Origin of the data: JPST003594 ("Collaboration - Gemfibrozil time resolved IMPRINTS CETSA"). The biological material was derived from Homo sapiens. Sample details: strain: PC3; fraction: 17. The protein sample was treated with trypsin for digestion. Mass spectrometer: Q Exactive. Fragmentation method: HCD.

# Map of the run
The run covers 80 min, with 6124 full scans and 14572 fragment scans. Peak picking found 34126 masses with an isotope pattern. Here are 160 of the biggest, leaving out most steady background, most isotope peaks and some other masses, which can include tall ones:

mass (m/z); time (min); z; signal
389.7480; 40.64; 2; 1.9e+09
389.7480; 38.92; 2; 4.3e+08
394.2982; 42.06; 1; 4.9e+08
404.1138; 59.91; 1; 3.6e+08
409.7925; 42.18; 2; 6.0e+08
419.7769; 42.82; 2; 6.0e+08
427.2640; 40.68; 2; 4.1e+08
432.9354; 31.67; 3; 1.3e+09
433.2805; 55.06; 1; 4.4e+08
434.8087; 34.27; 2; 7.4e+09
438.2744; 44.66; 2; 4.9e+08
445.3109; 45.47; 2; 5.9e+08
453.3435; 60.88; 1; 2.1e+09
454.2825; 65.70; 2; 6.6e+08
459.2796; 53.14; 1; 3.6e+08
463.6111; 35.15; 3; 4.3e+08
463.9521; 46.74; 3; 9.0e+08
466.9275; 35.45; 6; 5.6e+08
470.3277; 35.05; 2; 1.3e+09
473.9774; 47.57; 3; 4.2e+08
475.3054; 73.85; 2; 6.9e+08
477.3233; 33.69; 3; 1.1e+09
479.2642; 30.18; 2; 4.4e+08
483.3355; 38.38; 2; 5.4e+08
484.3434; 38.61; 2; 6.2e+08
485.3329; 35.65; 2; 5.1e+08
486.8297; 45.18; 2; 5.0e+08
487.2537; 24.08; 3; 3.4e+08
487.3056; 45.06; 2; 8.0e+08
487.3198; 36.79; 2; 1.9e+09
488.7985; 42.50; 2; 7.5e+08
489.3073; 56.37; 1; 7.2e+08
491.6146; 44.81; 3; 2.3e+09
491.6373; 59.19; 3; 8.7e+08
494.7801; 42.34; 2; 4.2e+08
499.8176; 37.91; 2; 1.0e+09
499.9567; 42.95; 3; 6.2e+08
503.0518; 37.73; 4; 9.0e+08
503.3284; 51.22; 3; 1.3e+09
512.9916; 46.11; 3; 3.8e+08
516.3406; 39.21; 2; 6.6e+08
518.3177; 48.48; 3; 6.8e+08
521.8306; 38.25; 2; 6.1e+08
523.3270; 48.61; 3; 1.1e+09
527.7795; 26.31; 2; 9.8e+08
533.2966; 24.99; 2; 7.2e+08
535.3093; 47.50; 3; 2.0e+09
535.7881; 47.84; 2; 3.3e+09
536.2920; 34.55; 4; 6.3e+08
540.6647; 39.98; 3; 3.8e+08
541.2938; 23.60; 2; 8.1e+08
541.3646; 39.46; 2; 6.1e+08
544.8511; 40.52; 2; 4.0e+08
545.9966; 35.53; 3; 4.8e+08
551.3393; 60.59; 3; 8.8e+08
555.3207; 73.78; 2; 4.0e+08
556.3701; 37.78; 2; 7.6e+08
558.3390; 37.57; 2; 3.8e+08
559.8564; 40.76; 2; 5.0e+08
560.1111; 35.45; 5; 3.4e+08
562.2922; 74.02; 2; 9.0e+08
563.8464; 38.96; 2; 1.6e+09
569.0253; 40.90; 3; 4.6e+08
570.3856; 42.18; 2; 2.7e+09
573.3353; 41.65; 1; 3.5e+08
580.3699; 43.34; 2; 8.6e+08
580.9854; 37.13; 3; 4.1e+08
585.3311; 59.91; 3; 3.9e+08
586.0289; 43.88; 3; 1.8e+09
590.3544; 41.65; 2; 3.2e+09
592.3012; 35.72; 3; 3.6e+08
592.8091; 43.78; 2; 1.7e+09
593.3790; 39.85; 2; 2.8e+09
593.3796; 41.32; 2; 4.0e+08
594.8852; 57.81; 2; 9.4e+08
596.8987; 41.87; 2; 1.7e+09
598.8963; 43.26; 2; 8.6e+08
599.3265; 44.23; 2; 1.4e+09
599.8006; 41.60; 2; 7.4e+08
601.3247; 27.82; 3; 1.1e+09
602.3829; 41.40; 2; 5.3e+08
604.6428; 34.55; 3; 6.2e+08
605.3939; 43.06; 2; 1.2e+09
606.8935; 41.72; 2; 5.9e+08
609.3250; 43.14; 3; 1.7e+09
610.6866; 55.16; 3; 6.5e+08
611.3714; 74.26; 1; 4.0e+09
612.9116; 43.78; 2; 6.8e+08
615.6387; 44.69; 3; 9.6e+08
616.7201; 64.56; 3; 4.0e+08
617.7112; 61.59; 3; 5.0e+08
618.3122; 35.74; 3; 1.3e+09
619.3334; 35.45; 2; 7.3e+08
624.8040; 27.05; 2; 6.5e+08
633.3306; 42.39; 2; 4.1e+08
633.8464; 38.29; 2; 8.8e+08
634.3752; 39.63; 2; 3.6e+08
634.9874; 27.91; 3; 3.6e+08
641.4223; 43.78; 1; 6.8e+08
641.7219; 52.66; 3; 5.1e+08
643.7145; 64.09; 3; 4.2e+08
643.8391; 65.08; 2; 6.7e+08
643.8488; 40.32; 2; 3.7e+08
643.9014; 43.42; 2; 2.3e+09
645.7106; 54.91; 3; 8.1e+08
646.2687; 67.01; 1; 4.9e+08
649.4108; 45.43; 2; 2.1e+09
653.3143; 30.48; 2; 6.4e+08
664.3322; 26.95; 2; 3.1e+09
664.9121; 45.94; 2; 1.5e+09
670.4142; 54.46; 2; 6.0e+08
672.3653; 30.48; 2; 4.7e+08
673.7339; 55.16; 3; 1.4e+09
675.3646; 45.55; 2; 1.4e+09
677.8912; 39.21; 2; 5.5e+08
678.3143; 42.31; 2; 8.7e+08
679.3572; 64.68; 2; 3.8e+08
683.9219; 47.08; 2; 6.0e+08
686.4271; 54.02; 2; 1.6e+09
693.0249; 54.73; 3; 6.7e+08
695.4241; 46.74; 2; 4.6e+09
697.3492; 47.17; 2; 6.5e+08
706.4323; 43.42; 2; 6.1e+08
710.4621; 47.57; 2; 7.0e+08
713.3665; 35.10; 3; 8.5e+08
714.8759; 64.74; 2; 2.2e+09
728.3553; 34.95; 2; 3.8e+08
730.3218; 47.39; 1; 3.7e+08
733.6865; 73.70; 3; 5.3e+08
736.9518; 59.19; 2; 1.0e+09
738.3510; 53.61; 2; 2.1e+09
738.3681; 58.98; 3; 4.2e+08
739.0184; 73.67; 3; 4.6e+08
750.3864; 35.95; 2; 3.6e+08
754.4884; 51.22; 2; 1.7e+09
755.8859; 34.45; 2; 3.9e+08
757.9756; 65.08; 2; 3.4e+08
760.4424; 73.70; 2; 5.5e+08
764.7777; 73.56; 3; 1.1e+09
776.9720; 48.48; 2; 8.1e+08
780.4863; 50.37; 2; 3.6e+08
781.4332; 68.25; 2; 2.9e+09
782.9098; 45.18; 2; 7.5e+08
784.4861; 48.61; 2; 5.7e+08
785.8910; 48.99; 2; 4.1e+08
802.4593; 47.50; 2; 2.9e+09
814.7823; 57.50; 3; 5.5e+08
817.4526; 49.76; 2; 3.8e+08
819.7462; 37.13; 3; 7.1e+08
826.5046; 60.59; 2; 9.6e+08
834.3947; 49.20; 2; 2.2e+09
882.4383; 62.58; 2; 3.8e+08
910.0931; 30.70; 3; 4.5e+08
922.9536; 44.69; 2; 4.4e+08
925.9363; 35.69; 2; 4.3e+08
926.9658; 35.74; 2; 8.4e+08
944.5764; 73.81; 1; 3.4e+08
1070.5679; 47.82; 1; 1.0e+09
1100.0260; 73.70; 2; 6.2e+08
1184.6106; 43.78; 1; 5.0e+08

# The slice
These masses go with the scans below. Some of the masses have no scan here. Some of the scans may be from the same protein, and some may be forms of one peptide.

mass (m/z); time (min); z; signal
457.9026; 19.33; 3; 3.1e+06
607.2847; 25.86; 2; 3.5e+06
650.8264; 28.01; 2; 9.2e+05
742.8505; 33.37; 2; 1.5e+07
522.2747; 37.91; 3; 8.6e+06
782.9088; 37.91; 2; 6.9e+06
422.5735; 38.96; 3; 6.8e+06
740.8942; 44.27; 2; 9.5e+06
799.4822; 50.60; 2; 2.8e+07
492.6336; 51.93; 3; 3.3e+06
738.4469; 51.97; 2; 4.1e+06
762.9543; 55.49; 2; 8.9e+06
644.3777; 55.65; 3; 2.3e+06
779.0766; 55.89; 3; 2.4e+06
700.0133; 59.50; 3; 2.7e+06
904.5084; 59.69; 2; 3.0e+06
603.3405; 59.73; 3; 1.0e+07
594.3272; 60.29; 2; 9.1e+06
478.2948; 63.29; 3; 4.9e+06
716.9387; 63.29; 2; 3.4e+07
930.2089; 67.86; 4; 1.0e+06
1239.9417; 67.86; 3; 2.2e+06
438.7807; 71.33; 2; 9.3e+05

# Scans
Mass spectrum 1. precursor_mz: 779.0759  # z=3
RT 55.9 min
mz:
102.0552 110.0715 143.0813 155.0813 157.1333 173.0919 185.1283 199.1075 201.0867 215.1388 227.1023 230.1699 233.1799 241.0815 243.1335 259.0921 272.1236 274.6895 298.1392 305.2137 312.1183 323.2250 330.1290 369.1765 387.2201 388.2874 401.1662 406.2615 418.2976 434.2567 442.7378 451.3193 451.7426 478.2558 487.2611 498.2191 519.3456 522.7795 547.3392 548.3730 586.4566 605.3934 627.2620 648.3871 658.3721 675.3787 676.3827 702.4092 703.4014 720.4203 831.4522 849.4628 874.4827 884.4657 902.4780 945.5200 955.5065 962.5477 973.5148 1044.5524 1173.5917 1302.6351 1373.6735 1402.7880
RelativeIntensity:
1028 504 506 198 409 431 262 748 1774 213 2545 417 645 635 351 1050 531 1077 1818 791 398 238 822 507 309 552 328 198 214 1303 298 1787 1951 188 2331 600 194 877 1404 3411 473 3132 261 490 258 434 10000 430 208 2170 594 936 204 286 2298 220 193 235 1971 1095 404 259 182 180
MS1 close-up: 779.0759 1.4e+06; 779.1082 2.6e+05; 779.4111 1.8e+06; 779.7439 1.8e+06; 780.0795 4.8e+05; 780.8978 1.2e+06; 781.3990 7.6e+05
Annotation: 451.3193 y1+ | 548.3730 y2+ | 274.6895 y2++ | 605.3934 y3+ | 720.4203 y4+ | 849.4628 y5+ | 962.5477 y6+ | 434.2567 b1+ | 547.3392 b2+ | 676.3827 b3+ | 902.4780 b5+ | 973.5148 b6+ | 1044.5524 b7+ | 1173.5917 b8+ | 1302.6351 b9+ | 1373.6735 b10+ | 702.4092 y4-H2O+ | 831.4522 y5-H2O+ | 945.5200 y6-NH3+ | 658.3721 b3-H2O+ | 884.4657 b5-H2O+ | 955.5065 b6-H2O+ | 406.2615 a1+ | 519.3456 a2+ | 648.3871 a3+ | 874.4827 a5+ | 143.0813 internal-AA | 155.0813 internal-GP | 157.1333 internal-AL-CO | 173.0919 internal-EA-CO | 185.1283 internal-AL | 199.1075 internal-EP-CO | 201.0867 internal-EA | 215.1388 internal-LE-CO | 227.1023 internal-EP | 241.0815 internal-EE-H2O | 243.1335 internal-LE | 259.0921 internal-EE | 272.1236 internal-EAA | 298.1392 internal-PEA | 312.1183 internal-AEE-H2O | 330.1290 internal-AEE | 369.1765 internal-PEAA | 401.1662 internal-EAAE | 498.2191 internal-PEAAE | 627.2620 internal-PEAAEE | 102.0552 E immonium | 305.2137 intact tag
Candidates:
  [TMTpro]-ELEPEAAEEALEN[Deamidated]GPK[TMTpro] (99%)

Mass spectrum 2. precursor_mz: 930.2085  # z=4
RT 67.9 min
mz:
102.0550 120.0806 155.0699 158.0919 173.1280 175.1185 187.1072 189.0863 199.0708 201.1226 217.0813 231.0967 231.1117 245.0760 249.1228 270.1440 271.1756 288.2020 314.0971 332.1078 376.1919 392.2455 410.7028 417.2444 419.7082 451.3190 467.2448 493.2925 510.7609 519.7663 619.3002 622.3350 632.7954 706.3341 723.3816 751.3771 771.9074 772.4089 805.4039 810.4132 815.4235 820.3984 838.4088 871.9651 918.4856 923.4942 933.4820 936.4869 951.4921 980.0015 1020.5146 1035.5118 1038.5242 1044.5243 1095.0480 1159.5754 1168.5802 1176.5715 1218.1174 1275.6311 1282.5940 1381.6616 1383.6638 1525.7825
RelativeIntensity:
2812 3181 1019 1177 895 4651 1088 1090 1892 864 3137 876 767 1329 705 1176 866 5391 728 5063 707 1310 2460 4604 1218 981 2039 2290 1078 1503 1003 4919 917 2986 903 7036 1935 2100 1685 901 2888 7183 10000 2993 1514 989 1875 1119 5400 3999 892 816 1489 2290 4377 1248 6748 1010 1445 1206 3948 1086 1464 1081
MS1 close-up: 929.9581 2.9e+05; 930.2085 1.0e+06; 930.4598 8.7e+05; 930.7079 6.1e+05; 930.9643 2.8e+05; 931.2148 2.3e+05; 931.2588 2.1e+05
Annotation: 175.1185 y1+ | 288.2020 y2+ | 417.2444 y3+ | 619.3002 y5+ | 706.3341 y6+ | 805.4039 y7+ | 918.4856 y8+ | 1176.5715 y10+ | 723.3816 y12++ | 771.9074 y13++ | 815.4235 y14++ | 871.9651 y15++ | 936.4869 y16++ | 980.0015 y17++ | 1044.5243 y18++ | 1095.0480 y19++ | 1168.5802 y20++ | 1218.1174 y21++ | 1275.6311 y22++ | 1383.6638 y24++ | 392.2455 b1+ | 493.2925 b2+ | 622.3350 b3+ | 751.3771 b4+ | 838.4088 b5+ | 951.4921 b6+ | 1038.5242 b7+ | 1282.5940 b9+ | 1381.6616 b10+ | 158.0919 y1-NH3+ | 271.1756 y2-NH3+ | 1525.7825 y13-NH3+ | 1035.5118 y18-H2O++ | 1159.5754 y20-H2O++ | 820.3984 b5-H2O+ | 933.4820 b6-H2O+ | 1020.5146 b7-H2O+ | 810.4132 a5+ | 923.4942 a6+ | 173.1280 internal-SL-CO | 187.1072 internal-VS | 189.0863 internal-ES-CO | 199.0708 internal-ES-H2O | 201.1226 internal-SL | 217.0813 internal-ES | 231.0967 internal-TE | 231.1117 internal-FT-H2O | 245.0760 internal-ED | 249.1228 internal-FT | 314.0971 internal-SED-H2O | 332.1078 internal-SED | 102.0550 E immonium | 120.0806 F immonium | 772.4089 y13++ M+1
Candidates:
  [TMTpro]-STEESLSEDVFTESELSPIREELVSSDELR via the M+1 peak (99%)

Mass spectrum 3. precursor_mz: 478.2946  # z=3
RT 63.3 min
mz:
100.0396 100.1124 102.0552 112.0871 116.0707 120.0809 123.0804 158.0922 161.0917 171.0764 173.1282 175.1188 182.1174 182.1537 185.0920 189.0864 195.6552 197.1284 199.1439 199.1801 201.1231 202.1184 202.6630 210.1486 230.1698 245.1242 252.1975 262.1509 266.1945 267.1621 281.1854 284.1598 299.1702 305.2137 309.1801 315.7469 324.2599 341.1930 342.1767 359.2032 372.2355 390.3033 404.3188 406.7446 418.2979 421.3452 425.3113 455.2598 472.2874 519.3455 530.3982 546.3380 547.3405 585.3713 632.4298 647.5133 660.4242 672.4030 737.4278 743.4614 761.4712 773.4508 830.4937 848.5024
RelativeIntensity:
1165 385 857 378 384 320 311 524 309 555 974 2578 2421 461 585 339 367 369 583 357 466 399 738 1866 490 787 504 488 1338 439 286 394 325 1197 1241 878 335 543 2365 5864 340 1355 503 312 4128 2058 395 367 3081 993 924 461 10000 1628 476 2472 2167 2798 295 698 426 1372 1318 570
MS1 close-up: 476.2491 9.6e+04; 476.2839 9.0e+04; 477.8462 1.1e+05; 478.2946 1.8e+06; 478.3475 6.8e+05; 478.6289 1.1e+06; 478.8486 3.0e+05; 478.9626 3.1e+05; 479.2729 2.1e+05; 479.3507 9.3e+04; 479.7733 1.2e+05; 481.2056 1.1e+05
Annotation: 175.1188 y1+ | 262.1509 y2+ | 359.2032 y3+ | 472.2874 y4+ | 585.3713 y5+ | 672.4030 y6+ | 773.4508 y7+ | 418.2979 b1+ | 547.3405 b2+ | 660.4242 b3+ | 761.4712 b4+ | 848.5024 b5+ | 158.0922 y1-NH3+ | 245.1242 y2-NH3+ | 341.1930 y3-H2O+ | 342.1767 y3-NH3+ | 455.2598 y4-NH3+ | 743.4614 b4-H2O+ | 830.4937 b5-H2O+ | 390.3033 a1+ | 519.3455 a2+ | 632.4298 a3+ | 161.0917 internal-TS-CO | 171.0764 internal-TS-H2O | 173.1282 internal-SL-CO | 185.0920 internal-PS | 189.0864 internal-TS | 201.1231 internal-SL | 102.0552 E immonium | 112.0871 R-NH3 immonium | 305.2137 intact tag
Candidates:
  [TMTpro]-IEITSLLPSR (99%)

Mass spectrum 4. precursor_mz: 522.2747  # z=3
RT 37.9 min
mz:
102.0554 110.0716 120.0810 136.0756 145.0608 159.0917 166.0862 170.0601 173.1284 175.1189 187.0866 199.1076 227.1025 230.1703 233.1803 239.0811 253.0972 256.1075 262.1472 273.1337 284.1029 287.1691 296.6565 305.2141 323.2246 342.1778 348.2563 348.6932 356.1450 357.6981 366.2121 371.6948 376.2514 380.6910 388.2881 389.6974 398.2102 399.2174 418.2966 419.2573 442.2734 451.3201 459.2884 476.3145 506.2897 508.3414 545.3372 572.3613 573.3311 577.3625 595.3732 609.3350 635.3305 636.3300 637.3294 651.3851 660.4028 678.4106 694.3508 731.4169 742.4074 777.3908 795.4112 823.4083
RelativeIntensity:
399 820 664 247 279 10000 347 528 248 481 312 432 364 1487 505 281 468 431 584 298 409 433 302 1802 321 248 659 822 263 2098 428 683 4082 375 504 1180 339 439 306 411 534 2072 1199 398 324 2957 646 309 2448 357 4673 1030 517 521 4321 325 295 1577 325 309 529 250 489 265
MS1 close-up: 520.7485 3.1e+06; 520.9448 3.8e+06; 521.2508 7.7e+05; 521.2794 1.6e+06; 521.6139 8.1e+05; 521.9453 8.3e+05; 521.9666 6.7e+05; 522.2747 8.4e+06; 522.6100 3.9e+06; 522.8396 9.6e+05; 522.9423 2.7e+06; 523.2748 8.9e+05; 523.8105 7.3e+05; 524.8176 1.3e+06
Annotation: 451.3201 y1+ | 508.3414 y2+ | 595.3732 y3+ | 742.4074 y4+ | 376.2514 b1+ | 637.3294 b3+ | 823.4083 b4+ | 577.3625 y3-H2O+ | 678.4106 y4-CH4SO+ | 459.2884 b2-CH4SO+ | 573.3311 b3-CH4SO+ | 348.2563 a1+ | 609.3350 a3+ | 795.4112 a4+ | 145.0608 internal-SG | 159.0917 W immonium | 305.2141 intact tag
Candidates:
  [TMTpro]-AM[Oxidation]NWM[Oxidation]SGK[TMTpro] (99%)

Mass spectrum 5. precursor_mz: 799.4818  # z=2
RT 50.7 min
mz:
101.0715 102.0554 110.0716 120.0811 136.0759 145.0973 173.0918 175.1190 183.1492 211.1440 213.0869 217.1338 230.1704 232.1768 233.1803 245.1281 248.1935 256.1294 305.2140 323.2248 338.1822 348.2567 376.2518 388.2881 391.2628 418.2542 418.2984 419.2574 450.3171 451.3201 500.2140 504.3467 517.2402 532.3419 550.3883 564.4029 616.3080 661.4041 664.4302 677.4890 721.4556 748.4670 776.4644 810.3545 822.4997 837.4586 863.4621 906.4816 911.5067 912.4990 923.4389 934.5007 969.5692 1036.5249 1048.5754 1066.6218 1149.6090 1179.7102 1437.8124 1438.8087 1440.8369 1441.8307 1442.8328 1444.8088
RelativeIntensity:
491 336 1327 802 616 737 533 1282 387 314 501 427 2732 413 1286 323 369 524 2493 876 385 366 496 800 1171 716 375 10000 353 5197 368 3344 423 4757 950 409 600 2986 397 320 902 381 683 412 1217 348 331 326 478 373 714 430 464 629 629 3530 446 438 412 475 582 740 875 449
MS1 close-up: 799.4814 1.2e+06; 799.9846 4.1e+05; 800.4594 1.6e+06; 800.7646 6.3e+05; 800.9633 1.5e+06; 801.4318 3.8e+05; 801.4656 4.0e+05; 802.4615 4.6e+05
Annotation: 451.3201 y1+ | 550.3883 y2+ | 664.4302 y3+ | 721.4556 y4+ | 822.4997 y5+ | 969.5692 y6+ | 1066.6218 y7+ | 1179.7102 y8+ | 419.2574 b1+ | 532.3419 b2+ | 776.4644 b4+ | 1048.5754 b7+ | 391.2628 a1+ | 504.3467 a2+ | 748.4670 a4+ | 183.1492 internal-IP-CO | 211.1440 internal-IP | 217.1338 internal-PF-CO | 245.1281 internal-PF | 517.2402 internal-PFTGN | 616.3080 internal-PFTGNV | 120.0811 F immonium | 305.2140 intact tag
Candidates:
  [TMTpro]-NIPFTGNVK[TMTpro] (99%)

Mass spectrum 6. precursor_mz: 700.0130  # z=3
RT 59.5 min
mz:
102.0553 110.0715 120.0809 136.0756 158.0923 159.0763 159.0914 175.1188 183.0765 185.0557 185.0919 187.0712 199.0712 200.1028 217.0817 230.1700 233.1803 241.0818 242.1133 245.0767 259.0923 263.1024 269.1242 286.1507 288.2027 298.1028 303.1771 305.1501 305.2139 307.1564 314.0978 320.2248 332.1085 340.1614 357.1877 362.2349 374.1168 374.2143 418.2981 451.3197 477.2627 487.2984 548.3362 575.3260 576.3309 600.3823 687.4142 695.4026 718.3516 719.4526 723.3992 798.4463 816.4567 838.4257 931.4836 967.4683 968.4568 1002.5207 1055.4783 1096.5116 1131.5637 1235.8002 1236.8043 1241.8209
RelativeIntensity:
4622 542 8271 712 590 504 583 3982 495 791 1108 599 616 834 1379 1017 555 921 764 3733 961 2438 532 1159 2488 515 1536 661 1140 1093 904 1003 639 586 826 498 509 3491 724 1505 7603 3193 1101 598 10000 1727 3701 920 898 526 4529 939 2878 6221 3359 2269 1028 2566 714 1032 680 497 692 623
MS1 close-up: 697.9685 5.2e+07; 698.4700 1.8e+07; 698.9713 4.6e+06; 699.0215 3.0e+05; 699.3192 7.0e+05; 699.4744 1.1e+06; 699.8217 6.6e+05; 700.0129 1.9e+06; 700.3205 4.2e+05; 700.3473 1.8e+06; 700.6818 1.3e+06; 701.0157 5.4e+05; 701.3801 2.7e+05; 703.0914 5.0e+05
Annotation: 175.1188 y1+ | 303.1771 y2+ | 374.2143 y3+ | 487.2984 y4+ | 600.3823 y5+ | 687.4142 y6+ | 816.4567 y7+ | 931.4836 y8+ | 1002.5207 y9+ | 1131.5637 y10+ | 362.2349 b1+ | 477.2627 b2+ | 576.3309 b3+ | 723.3992 b4+ | 838.4257 b5+ | 967.4683 b6+ | 1096.5116 b7+ | 158.0923 y1-NH3+ | 286.1507 y2-NH3+ | 357.1877 y3-NH3+ | 798.4463 y7-H2O+ | 548.3362 a3+ | 695.4026 a4+ | 159.0763 internal-AD-CO | 187.0712 internal-AD | 199.0712 internal-ES-H2O | 200.1028 internal-AQ | 217.0817 internal-ES | 241.0818 internal-EE-H2O | 245.0767 internal-DE | 259.0923 internal-EE | 263.1024 internal-FD | 314.0978 internal-DES-H2O | 332.1085 internal-DES | 374.1168 internal-DEE | 102.0553 E immonium | 120.0809 F immonium | 305.2139 intact tag
Candidates:
  [TMTpro]-GDVFDEEADESLLAQR (99%)

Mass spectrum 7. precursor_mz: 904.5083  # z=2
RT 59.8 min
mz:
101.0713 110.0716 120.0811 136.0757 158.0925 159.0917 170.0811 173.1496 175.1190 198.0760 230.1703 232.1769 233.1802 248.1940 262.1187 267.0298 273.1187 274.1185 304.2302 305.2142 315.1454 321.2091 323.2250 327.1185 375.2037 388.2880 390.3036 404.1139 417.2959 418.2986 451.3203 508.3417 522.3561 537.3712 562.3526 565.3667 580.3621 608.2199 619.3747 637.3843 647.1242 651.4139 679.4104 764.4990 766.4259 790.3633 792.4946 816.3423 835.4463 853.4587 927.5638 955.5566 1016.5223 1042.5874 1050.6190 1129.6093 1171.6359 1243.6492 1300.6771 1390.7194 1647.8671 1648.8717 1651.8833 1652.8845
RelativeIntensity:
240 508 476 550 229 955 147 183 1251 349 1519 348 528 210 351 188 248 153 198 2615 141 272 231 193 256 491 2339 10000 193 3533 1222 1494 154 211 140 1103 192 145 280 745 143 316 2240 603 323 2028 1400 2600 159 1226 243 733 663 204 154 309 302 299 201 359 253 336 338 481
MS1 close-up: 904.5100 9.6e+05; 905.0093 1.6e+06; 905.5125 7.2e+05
Annotation: 451.3203 y1+ | 508.3417 y2+ | 637.3843 y3+ | 766.4259 y4+ | 853.4587 y5+ | 1016.5223 y6+ | 1129.6093 y7+ | 1243.6492 y8+ | 1390.7194 y9+ | 418.2986 b1+ | 565.3667 b2+ | 679.4104 b3+ | 792.4946 b4+ | 955.5566 b5+ | 1042.5874 b6+ | 1171.6359 b7+ | 1300.6771 b8+ | 619.3747 y3-H2O+ | 835.4463 y5-H2O+ | 390.3036 a1+ | 537.3712 a2+ | 651.4139 a3+ | 764.4990 a4+ | 927.5638 a5+ | 262.1187 internal-FN | 375.2037 internal-FNL | 120.0811 F immonium | 136.0757 Y immonium | 305.2142 intact tag
Candidates:
  [TMTpro]-IFNLYSEEGK[TMTpro] (99%)

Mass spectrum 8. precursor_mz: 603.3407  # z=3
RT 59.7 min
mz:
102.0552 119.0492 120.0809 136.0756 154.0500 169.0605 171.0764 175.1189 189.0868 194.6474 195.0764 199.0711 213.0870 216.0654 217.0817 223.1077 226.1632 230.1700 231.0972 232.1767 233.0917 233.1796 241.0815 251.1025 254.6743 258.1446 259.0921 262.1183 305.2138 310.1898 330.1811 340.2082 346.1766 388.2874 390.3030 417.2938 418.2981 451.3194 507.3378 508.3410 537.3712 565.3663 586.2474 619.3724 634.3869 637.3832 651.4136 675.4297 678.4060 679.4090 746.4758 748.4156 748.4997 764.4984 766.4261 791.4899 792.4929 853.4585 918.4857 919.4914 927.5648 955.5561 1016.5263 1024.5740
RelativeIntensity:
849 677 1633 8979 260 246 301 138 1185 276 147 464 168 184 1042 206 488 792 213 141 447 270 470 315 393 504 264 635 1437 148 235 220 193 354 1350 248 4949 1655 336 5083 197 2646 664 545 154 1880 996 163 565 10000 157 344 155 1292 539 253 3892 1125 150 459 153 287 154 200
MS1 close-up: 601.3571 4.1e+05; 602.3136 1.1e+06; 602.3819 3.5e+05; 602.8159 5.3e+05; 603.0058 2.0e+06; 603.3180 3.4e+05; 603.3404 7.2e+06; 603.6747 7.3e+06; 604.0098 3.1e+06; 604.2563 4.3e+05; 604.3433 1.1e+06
The same neutral mass as scan 7, in a different charge state and at about the same time. Recurring here: scan 7's b4+, b5+, y1+, y2+, y3+, y4+, y5+ and y6+.
Annotation: 451.3194 y1+ | 226.1632 y1++ | 508.3410 y2+ | 254.6743 y2++ | 637.3832 y3+ | 766.4261 y4+ | 853.4585 y5+ | 1016.5263 y6+ | 418.2981 b1+ | 565.3663 b2+ | 679.4090 b3+ | 792.4929 b4+ | 955.5561 b5+ | 619.3724 y3-H2O+ | 310.1898 y3-H2O++ | 748.4156 y4-H2O+ | 1024.5740 b6-H2O+ | 390.3030 a1+ | 537.3712 a2+ | 651.4136 a3+ | 764.4984 a4+ | 927.5648 a5+ | 189.0868 internal-SE-CO | 199.0711 internal-SE-H2O | 217.0817 internal-SE | 223.1077 internal-YS-CO | 231.0972 internal-EE-CO | 233.0917 internal-YS-H2O | 241.0815 internal-EE-H2O | 251.1025 internal-YS | 259.0921 internal-EE | 262.1183 internal-FN | 102.0552 E immonium | 120.0809 F immonium | 136.0756 Y immonium | 305.2138 intact tag
Candidates:
  [TMTpro]-IFNLYSEEGK[TMTpro] (99%)

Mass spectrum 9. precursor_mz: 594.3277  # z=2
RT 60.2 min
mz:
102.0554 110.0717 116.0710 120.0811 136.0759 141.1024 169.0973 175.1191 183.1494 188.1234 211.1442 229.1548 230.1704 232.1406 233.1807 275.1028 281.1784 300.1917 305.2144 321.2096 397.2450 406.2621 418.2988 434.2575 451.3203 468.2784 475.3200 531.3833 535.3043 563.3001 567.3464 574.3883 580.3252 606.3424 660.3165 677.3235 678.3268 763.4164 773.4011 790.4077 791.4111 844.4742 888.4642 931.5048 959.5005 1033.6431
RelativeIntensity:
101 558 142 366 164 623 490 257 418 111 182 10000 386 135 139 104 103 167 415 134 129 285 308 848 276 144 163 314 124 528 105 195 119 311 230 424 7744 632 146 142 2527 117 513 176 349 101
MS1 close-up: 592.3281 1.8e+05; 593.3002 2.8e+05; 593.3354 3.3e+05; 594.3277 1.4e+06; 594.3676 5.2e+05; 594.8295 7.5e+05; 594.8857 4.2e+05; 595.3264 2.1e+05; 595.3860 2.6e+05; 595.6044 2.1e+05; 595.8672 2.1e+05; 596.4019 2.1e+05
Annotation: 229.1548 y2+ | 300.1917 y3+ | 397.2450 y4+ | 434.2575 b1+ | 563.3001 b2+ | 678.3268 b3+ | 791.4111 b4+ | 888.4642 b5+ | 959.5005 b6+ | 211.1442 y2-H2O+ | 660.3165 b3-H2O+ | 773.4011 b4-H2O+ | 406.2621 a1+ | 535.3043 a2+ | 763.4164 a4+ | 931.5048 a6+ | 141.1024 internal-PA-CO | 169.0973 internal-PA | 102.0554 E immonium | 305.2144 intact tag
Candidates:
  [TMTpro]-EEDIPAPL (99%)

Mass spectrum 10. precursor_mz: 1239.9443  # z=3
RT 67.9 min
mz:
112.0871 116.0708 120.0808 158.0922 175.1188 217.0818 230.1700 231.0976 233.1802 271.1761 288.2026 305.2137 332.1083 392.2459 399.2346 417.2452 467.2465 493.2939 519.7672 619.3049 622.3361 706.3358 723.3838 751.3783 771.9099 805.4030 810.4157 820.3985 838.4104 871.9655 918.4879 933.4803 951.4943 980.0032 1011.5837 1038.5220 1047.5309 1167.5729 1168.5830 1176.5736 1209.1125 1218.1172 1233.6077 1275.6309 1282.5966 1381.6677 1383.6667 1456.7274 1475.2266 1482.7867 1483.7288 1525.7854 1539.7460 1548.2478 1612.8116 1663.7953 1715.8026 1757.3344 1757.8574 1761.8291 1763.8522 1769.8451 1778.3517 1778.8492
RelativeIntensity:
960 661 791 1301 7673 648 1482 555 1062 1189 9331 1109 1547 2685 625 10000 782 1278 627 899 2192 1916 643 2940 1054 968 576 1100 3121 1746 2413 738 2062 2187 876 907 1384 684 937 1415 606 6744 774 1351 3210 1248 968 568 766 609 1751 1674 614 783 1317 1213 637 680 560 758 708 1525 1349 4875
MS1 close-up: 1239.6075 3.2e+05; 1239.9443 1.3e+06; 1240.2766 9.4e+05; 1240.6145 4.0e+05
Annotation: 175.1188 y1+ | 288.2026 y2+ | 417.2452 y3+ | 619.3049 y5+ | 706.3358 y6+ | 805.4030 y7+ | 918.4879 y8+ | 1047.5309 y9+ | 1176.5736 y10+ | 723.3838 y12++ | 771.9099 y13++ | 871.9655 y15++ | 980.0032 y17++ | 1168.5830 y20++ | 1218.1172 y21++ | 1275.6309 y22++ | 1383.6667 y24++ | 1483.7288 y26++ | 1548.2478 y27++ | 392.2459 b1+ | 493.2939 b2+ | 622.3361 b3+ | 751.3783 b4+ | 838.4104 b5+ | 951.4943 b6+ | 1038.5220 b7+ | 1167.5729 b8+ | 1282.5966 b9+ | 1381.6677 b10+ | 158.0922 y1-NH3+ | 271.1761 y2-NH3+ | 399.2346 y3-H2O+ | 1525.7854 y13-NH3+ | 1612.8116 y14-NH3+ | 1209.1125 y21-H2O++ | 1539.7460 y27-NH3++ | 820.3985 b5-H2O+ | 933.4803 b6-H2O+ | 810.4157 a5+ | 1233.6077 precursor-H2O+++ | 217.0818 internal-ES | 231.0976 internal-TE | 332.1083 internal-SED | 112.0871 R-NH3 immonium | 120.0808 F immonium | 305.2137 intact tag
Candidates:
  [TMTpro]-STEESLSEDVFTESELSPIREELVSSDELR via the M+1 peak (99%)

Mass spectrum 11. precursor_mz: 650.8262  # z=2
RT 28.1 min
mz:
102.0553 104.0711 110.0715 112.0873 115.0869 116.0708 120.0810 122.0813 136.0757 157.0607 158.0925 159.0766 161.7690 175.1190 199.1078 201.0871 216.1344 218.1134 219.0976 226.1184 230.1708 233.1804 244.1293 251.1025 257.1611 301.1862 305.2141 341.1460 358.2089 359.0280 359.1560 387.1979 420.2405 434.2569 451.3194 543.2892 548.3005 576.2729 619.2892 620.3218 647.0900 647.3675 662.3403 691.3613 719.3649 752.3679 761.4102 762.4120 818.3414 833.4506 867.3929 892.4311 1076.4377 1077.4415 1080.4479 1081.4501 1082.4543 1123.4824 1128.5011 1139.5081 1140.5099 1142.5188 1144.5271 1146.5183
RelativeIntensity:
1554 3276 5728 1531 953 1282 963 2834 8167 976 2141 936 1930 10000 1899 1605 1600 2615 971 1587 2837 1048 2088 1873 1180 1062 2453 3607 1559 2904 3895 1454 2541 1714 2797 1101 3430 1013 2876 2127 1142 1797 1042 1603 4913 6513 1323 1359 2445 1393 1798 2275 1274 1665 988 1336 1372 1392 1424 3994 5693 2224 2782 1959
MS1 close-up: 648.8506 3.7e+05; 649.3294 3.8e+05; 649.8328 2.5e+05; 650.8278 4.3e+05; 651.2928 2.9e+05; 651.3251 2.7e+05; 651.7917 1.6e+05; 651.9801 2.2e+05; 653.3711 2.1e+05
Annotation: 175.1190 y1+ | 752.3679 y7+ | 867.3929 y8+ | 434.2569 b1+ | 620.3218 b3+ | 691.3613 b4+ | 892.4311 b6+ | 158.0925 y1-NH3+ | 102.0553 E immonium | 112.0873 R-NH3 immonium | 136.0757 Y immonium | 305.2141 intact tag
Candidates:
  [TMTpro]-EDAASNYAR (99%)

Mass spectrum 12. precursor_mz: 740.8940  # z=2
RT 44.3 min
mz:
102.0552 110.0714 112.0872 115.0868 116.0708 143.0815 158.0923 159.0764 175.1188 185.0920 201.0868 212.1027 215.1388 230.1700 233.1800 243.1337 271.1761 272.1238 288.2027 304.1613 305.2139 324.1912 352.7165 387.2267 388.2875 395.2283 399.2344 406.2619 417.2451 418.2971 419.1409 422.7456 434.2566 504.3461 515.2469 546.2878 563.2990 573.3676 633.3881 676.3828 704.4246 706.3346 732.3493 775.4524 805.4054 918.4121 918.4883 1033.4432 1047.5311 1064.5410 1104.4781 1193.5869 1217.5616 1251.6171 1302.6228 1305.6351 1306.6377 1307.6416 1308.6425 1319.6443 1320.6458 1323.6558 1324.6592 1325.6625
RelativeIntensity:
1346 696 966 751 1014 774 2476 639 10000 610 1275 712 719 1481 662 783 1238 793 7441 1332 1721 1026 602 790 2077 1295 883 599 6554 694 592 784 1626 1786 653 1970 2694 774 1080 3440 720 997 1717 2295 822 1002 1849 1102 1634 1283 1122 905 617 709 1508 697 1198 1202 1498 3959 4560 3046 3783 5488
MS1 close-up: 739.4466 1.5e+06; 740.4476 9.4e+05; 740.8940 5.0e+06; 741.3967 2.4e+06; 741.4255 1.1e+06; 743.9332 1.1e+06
Annotation: 175.1188 y1+ | 288.2027 y2+ | 417.2451 y3+ | 706.3346 y6+ | 805.4054 y7+ | 918.4883 y8+ | 1047.5311 y9+ | 434.2566 b1+ | 563.2990 b2+ | 676.3828 b3+ | 775.4524 b4+ | 1064.5410 b7+ | 1193.5869 b8+ | 158.0923 y1-NH3+ | 271.1761 y2-NH3+ | 399.2344 y3-H2O+ | 515.2469 y4-NH3+ | 406.2619 a1+ | 215.1388 internal-EL-CO | 243.1337 internal-EL | 387.2267 internal-LVSS | 419.1409 internal-SSDE | 102.0552 E immonium | 112.0872 R-NH3 immonium | 305.2139 intact tag
Candidates:
  [TMTpro]-EELVSSDELR (99%)

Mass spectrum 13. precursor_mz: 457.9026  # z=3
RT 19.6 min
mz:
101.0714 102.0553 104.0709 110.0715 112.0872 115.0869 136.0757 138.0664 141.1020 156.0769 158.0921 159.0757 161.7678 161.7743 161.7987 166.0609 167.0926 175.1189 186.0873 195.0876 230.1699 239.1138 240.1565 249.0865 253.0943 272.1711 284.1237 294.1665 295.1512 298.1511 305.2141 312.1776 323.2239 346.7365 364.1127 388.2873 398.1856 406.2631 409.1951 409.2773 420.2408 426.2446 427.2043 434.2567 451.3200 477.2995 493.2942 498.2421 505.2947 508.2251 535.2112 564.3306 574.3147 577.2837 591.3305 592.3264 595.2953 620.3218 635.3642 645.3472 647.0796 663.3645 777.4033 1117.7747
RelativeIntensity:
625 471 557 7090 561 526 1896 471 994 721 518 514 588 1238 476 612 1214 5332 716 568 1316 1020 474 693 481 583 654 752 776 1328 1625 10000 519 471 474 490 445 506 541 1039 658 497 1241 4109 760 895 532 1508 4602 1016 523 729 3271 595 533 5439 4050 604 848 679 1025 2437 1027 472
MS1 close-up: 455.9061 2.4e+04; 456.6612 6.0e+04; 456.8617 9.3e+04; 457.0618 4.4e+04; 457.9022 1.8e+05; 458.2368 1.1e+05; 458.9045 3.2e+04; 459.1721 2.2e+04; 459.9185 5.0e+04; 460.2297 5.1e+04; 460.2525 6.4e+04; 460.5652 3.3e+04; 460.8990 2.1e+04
Annotation: 175.1189 y1+ | 312.1776 y2+ | 427.2043 y3+ | 498.2421 y4+ | 595.2953 y5+ | 298.1511 y5++ | 434.2567 b1+ | 505.2947 b2+ | 592.3264 b3+ | 663.3645 b4+ | 777.4033 b5+ | 158.0921 y1-NH3+ | 294.1665 y2-H2O+ | 295.1512 y2-NH3+ | 409.1951 y3-H2O+ | 577.2837 y5-H2O+ | 574.3147 b3-H2O+ | 645.3472 b4-H2O+ | 406.2631 a1+ | 477.2995 a2+ | 564.3306 a3+ | 635.3642 a4+ | 159.0757 internal-AS | 186.0873 internal-AN | 253.0943 internal-DH | 284.1237 internal-PAD | 102.0553 E immonium | 110.0715 H immonium | 112.0872 R-NH3 immonium | 305.2141 intact tag
Candidates:
  [TMTpro]-EASANPADHR (99%)

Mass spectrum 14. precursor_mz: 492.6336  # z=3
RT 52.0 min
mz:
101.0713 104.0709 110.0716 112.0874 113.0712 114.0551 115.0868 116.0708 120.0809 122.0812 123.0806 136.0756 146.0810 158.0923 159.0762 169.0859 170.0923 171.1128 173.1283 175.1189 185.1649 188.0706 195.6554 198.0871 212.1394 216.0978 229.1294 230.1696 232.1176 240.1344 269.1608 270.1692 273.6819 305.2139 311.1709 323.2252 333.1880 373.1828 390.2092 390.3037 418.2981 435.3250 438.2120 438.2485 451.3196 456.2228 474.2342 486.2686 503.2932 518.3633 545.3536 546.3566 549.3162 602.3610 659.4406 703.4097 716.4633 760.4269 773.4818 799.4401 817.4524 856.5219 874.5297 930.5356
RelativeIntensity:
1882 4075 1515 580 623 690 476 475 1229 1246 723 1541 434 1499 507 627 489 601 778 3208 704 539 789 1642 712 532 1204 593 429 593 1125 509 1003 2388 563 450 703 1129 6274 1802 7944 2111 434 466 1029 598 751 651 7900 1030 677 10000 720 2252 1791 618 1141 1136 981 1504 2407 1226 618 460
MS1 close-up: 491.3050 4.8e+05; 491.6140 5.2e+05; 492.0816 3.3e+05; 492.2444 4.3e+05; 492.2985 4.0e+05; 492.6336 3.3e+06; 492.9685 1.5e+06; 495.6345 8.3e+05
Annotation: 175.1189 y1+ | 333.1880 y3+ | 390.2092 y4+ | 503.2932 y5+ | 602.3610 y6+ | 703.4097 y7+ | 760.4269 y8+ | 817.4524 y9+ | 930.5356 y10+ | 418.2981 b1+ | 546.3566 b2+ | 659.4406 b3+ | 716.4633 b4+ | 773.4818 b5+ | 874.5297 b6+ | 158.0923 y1-NH3+ | 229.1294 y2-NH3+ | 373.1828 y4-NH3+ | 486.2686 y5-NH3+ | 799.4401 y9-H2O+ | 856.5219 b6-H2O+ | 390.3037 a1+ | 518.3633 a2+ | 159.0762 internal-GT | 171.1128 internal-LG | 198.0871 internal-GGT-H2O | 216.0978 internal-GGT | 101.0713 Q immonium | 112.0874 R-NH3 immonium | 305.2139 intact tag
Candidates:
  [TMTpro]-LQLGGTVIGSAR (99%)

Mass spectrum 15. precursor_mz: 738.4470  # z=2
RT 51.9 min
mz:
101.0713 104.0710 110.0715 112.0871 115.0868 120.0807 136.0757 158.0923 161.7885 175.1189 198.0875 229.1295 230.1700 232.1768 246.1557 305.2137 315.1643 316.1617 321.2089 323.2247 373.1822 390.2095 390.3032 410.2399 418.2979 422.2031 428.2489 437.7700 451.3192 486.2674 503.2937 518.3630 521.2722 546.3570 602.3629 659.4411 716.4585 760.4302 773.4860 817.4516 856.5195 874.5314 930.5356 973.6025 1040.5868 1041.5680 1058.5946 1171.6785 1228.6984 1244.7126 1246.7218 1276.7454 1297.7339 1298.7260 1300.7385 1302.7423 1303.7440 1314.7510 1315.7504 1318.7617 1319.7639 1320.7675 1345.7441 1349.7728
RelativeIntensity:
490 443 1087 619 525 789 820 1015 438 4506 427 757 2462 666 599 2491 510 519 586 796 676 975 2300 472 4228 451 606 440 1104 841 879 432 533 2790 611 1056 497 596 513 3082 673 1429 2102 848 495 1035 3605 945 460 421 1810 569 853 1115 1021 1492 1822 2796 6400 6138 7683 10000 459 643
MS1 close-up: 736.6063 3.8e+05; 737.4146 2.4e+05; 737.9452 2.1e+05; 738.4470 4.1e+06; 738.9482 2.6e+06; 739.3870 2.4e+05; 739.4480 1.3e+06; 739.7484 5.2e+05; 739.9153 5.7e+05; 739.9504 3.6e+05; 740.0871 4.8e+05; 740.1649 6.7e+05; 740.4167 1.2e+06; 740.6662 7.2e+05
Same neutral mass as scan 14, at another charge and at about the same time. The peaks in common include that scan's b6+, y1+, y4+, y5+, y6+, y8+, y9+ and y10+.
Annotation: 175.1189 y1+ | 246.1557 y2+ | 390.2095 y4+ | 503.2937 y5+ | 602.3629 y6+ | 760.4302 y8+ | 817.4516 y9+ | 930.5356 y10+ | 1058.5946 y11+ | 418.2979 b1+ | 546.3570 b2+ | 659.4411 b3+ | 716.4585 b4+ | 773.4860 b5+ | 874.5314 b6+ | 973.6025 b7+ | 158.0923 y1-NH3+ | 229.1295 y2-NH3+ | 316.1617 y3-NH3+ | 373.1822 y4-NH3+ | 486.2674 y5-NH3+ | 1040.5868 y11-H2O+ | 1041.5680 y11-NH3+ | 856.5195 b6-H2O+ | 390.3032 a1+ | 518.3630 a2+ | 315.1643 internal-GGTV | 101.0713 Q immonium | 112.0871 R-NH3 immonium | 305.2137 intact tag
Candidates:
  [TMTpro]-LQLGGTVIGSAR (99%)

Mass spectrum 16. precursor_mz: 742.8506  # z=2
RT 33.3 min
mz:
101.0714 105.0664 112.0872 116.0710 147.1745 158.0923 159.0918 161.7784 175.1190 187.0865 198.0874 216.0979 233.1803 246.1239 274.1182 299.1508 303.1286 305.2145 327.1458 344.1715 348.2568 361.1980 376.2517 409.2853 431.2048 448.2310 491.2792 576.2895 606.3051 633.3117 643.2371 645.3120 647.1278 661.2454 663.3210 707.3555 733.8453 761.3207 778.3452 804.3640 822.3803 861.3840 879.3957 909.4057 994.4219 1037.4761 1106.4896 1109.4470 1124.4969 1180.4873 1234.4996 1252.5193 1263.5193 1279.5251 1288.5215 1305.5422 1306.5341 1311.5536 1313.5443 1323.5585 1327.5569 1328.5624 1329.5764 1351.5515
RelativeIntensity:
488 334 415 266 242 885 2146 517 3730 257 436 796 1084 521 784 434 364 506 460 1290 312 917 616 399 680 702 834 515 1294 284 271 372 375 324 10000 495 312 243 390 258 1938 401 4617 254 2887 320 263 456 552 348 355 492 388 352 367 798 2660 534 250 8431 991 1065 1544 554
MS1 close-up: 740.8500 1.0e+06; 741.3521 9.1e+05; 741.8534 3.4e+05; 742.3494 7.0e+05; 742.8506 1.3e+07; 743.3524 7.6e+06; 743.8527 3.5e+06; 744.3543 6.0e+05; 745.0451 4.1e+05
Annotation: 175.1190 y1+ | 361.1980 y2+ | 448.2310 y3+ | 576.2895 y4+ | 663.3210 y5+ | 778.3452 y6+ | 879.3957 y7+ | 994.4219 y8+ | 1109.4470 y9+ | 376.2517 b1+ | 491.2792 b2+ | 606.3051 b3+ | 707.3555 b4+ | 822.3803 b5+ | 909.4057 b6+ | 1037.4761 b7+ | 1124.4969 b8+ | 158.0923 y1-NH3+ | 344.1715 y2-NH3+ | 431.2048 y3-NH3+ | 645.3120 y5-H2O+ | 761.3207 y6-NH3+ | 861.3840 y7-H2O+ | 804.3640 b5-H2O+ | 1106.4896 b8-H2O+ | 348.2568 a1+ | 733.8453 precursor-H2O++ | 198.0874 internal-SQ-H2O | 216.0979 internal-SQ | 246.1239 internal-SW-CO | 274.1182 internal-SW | 303.1286 internal-SQS | 101.0714 Q immonium | 112.0872 R-NH3 immonium | 159.0918 W immonium | 305.2145 intact tag
Candidates:
  [TMTpro]-ADDTDSQSWR (99%)

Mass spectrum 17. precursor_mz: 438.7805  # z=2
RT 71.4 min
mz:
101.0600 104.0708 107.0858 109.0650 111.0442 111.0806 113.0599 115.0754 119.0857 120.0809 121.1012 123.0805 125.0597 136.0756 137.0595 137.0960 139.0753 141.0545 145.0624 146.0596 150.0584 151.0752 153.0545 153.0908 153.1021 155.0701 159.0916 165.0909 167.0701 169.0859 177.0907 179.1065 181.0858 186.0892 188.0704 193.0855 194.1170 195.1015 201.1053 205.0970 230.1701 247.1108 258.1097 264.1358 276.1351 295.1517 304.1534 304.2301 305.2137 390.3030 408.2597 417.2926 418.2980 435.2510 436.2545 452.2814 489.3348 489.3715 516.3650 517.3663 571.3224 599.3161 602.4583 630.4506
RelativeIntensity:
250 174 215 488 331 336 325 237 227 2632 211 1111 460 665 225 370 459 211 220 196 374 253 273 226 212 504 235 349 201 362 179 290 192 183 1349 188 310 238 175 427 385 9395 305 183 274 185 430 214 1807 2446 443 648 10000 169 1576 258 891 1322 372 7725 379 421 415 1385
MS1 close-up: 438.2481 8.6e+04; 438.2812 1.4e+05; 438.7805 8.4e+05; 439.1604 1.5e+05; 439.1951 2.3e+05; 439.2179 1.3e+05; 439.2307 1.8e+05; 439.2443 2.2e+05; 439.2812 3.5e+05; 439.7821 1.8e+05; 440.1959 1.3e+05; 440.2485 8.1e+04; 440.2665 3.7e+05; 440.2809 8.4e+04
Annotation: none made
Candidates: not identified

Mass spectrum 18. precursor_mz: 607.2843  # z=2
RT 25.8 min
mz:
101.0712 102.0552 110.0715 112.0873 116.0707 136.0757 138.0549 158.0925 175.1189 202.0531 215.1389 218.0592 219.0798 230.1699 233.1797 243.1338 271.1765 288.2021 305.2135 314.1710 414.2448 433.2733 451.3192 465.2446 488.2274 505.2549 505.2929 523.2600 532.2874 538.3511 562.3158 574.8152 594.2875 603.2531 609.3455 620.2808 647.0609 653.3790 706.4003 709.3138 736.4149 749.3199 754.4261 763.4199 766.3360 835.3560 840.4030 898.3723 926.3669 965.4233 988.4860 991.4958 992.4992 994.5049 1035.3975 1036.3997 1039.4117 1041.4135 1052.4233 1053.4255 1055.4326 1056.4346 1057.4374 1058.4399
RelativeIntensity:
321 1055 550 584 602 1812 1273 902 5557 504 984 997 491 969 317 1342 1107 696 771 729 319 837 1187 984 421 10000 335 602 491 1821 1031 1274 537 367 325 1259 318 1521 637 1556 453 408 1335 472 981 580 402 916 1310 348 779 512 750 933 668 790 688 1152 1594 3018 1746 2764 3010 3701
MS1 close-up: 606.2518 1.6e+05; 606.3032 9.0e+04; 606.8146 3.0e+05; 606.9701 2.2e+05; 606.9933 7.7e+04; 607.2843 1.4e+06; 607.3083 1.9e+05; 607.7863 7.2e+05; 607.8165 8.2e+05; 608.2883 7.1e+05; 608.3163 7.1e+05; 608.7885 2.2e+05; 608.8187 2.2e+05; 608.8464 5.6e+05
Annotation: 175.1189 y1+ | 288.2021 y2+ | 505.2549 y4+ | 620.2808 y5+ | 749.3199 y6+ | 465.2446 b1+ | 594.2875 b2+ | 709.3138 b3+ | 766.3360 b4+ | 926.3669 b5+ | 158.0925 y1-NH3+ | 271.1765 y2-NH3+ | 488.2274 y4-NH3+ | 603.2531 y5-NH3+ | 898.3723 a5+ | 102.0552 E immonium | 112.0873 R-NH3 immonium | 305.2135 intact tag
Candidates:
  [TMTpro]-C[Carbamidomethyl]EDGC[Carbamidomethyl]IR (99%)

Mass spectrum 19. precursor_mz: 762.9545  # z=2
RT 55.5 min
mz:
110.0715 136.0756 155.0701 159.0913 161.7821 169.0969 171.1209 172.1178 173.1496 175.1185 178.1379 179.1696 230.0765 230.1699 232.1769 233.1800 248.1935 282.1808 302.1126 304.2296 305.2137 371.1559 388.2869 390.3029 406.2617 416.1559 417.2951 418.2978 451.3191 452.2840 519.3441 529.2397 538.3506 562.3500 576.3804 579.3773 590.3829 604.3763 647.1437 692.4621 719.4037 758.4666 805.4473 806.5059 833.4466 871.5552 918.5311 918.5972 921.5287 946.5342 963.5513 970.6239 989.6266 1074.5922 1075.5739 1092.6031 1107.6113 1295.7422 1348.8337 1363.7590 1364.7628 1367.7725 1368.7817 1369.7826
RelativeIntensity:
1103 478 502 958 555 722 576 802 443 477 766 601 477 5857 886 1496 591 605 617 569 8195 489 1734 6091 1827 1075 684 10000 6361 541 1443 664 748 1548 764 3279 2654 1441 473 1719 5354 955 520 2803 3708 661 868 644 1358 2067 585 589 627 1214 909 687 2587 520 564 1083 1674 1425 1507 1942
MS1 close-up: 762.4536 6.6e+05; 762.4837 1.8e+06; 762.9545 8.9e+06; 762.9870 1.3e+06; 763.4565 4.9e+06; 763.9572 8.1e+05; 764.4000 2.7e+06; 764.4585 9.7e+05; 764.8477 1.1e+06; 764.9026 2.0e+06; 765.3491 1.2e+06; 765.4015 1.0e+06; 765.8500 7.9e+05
Annotation: 451.3191 y1+ | 579.3773 y2+ | 692.4621 y3+ | 806.5059 y4+ | 921.5287 y5+ | 1107.6113 y6+ | 418.2978 b1+ | 604.3763 b2+ | 719.4037 b3+ | 833.4466 b4+ | 946.5342 b5+ | 1074.5922 b6+ | 562.3500 y2-NH3+ | 390.3029 a1+ | 576.3804 a2+ | 805.4473 a4+ | 918.5311 a5+ | 230.0765 internal-DN | 302.1126 internal-WD | 416.1559 internal-WDN | 529.2397 internal-WDNL | 159.0913 W immonium | 305.2137 intact tag
Candidates:
  [TMTpro]-LWDNLQK[TMTpro] (50%)
  [TMTpro]-LWDLNQK[TMTpro] (25%)
These differ by one swap of neighbours.

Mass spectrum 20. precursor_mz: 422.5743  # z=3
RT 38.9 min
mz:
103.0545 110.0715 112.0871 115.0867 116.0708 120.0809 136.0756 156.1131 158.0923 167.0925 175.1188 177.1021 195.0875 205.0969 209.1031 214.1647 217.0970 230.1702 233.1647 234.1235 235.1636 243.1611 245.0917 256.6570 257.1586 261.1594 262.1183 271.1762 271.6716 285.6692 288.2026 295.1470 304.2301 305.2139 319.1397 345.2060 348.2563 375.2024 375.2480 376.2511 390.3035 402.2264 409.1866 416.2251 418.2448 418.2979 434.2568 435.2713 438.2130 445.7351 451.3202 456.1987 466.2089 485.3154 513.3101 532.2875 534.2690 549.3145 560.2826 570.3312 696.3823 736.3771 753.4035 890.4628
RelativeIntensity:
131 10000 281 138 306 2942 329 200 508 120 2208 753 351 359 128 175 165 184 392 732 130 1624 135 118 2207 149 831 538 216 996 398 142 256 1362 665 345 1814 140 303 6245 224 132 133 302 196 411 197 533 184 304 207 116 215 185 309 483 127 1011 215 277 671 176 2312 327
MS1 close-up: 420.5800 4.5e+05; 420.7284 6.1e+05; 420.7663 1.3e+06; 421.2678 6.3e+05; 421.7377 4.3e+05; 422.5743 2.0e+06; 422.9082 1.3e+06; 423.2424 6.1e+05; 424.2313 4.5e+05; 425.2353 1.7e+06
Annotation: 175.1188 y1+ | 288.2026 y2+ | 435.2713 y3+ | 549.3145 y4+ | 696.3823 y5+ | 753.4035 y6+ | 890.4628 y7+ | 445.7351 y7++ | 376.2511 b1+ | 513.3101 b2+ | 257.1586 b2++ | 570.3312 b3+ | 285.6692 b3++ | 416.2251 b5++ | 158.0923 y1-NH3+ | 271.1762 y2-NH3+ | 418.2448 y3-NH3+ | 532.2875 y4-NH3+ | 736.3771 y6-NH3+ | 348.2563 a1+ | 485.3154 a2+ | 167.0925 internal-HG-CO | 177.1021 internal-GF-CO | 195.0875 internal-HG | 205.0969 internal-GF | 233.1647 internal-FI-CO | 234.1235 internal-FN-CO | 261.1594 internal-FI | 262.1183 internal-FN | 319.1397 internal-GFN | 375.2024 internal-NFI | 409.1866 internal-FNF | 456.1987 internal-HGFN | 466.2089 internal-GFNF | 110.0715 H immonium | 112.0871 R-NH3 immonium | 120.0809 F immonium | 305.2139 intact tag
Candidates:
  [TMTpro]-AHGFNFIR (99%)

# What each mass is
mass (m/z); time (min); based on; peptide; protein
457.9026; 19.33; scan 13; [TMTpro]-EASANPADHR; PITHD1
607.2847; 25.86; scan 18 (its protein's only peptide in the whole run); [TMTpro]-C[Carbamidomethyl]EDGC[Carbamidomethyl]IR; GCDH (rests on one peptide)
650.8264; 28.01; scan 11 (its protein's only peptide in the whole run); [TMTpro]-EDAASNYAR; TUBA3E (rests on one peptide)
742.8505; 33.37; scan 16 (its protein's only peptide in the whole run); [TMTpro]-ADDTDSQSWR; FLNB (rests on one peptide)
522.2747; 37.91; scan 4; [TMTpro]-AM[Oxidation]NWM[Oxidation]SGK[TMTpro]; PFKM
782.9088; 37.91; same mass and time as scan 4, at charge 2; [TMTpro]-AM[Oxidation]NWM[Oxidation]SGK[TMTpro]; PFKM
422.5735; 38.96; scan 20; [TMTpro]-AHGFNFIR; NT5C2
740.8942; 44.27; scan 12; [TMTpro]-EELVSSDELR; OXR1
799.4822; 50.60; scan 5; [TMTpro]-NIPFTGNVK[TMTpro]; PITHD1
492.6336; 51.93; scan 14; [TMTpro]-LQLGGTVIGSAR; PFKM
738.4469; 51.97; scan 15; [TMTpro]-LQLGGTVIGSAR; PFKM
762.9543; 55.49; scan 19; [TMTpro]-LWDNLQK[TMTpro] (uncertain); -
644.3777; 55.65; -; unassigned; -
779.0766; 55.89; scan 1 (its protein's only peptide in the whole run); [TMTpro]-ELEPEAAEEALEN[Deamidated]GPK[TMTpro]; ACBD3 (rests on one peptide)
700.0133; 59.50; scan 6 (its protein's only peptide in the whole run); [TMTpro]-GDVFDEEADESLLAQR; YAE1 (rests on one peptide)
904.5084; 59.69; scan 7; [TMTpro]-IFNLYSEEGK[TMTpro]; PFKM
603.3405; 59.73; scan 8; [TMTpro]-IFNLYSEEGK[TMTpro]; PFKM
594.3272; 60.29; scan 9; [TMTpro]-EEDIPAPL; MAT2B
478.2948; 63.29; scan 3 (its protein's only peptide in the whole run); [TMTpro]-IEITSLLPSR; NUP43 (rests on one peptide)
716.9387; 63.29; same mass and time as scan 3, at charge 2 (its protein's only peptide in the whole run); [TMTpro]-IEITSLLPSR; NUP43 (rests on one peptide)
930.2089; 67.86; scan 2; [TMTpro]-STEESLSEDVFTESELSPIREELVSSDELR via the M+1 peak; OXR1
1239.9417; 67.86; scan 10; [TMTpro]-STEESLSEDVFTESELSPIREELVSSDELR via the M+1 peak; OXR1
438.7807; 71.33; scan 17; unassigned; -

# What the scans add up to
- Scans 2, 10 and 12: 2 peptides of Oxidation resistance protein 1 (OXR1, Q8N573). These scans cover residues 330-359 of its 874 residues.
- Scans 4, 7, 8, 14 and 15: 3 peptides of ATP-dependent 6-phosphofructokinase, muscle type (PFKM, P08237). These scans cover residues 77-88, 640-649 and 683-690 of its 780 residues.
- Scans 5 and 13: 2 peptides of PITH domain-containing protein 1 (PITHD1, Q9GZP4). These scans cover residues 79-87 and 190-199 of its 211 residues.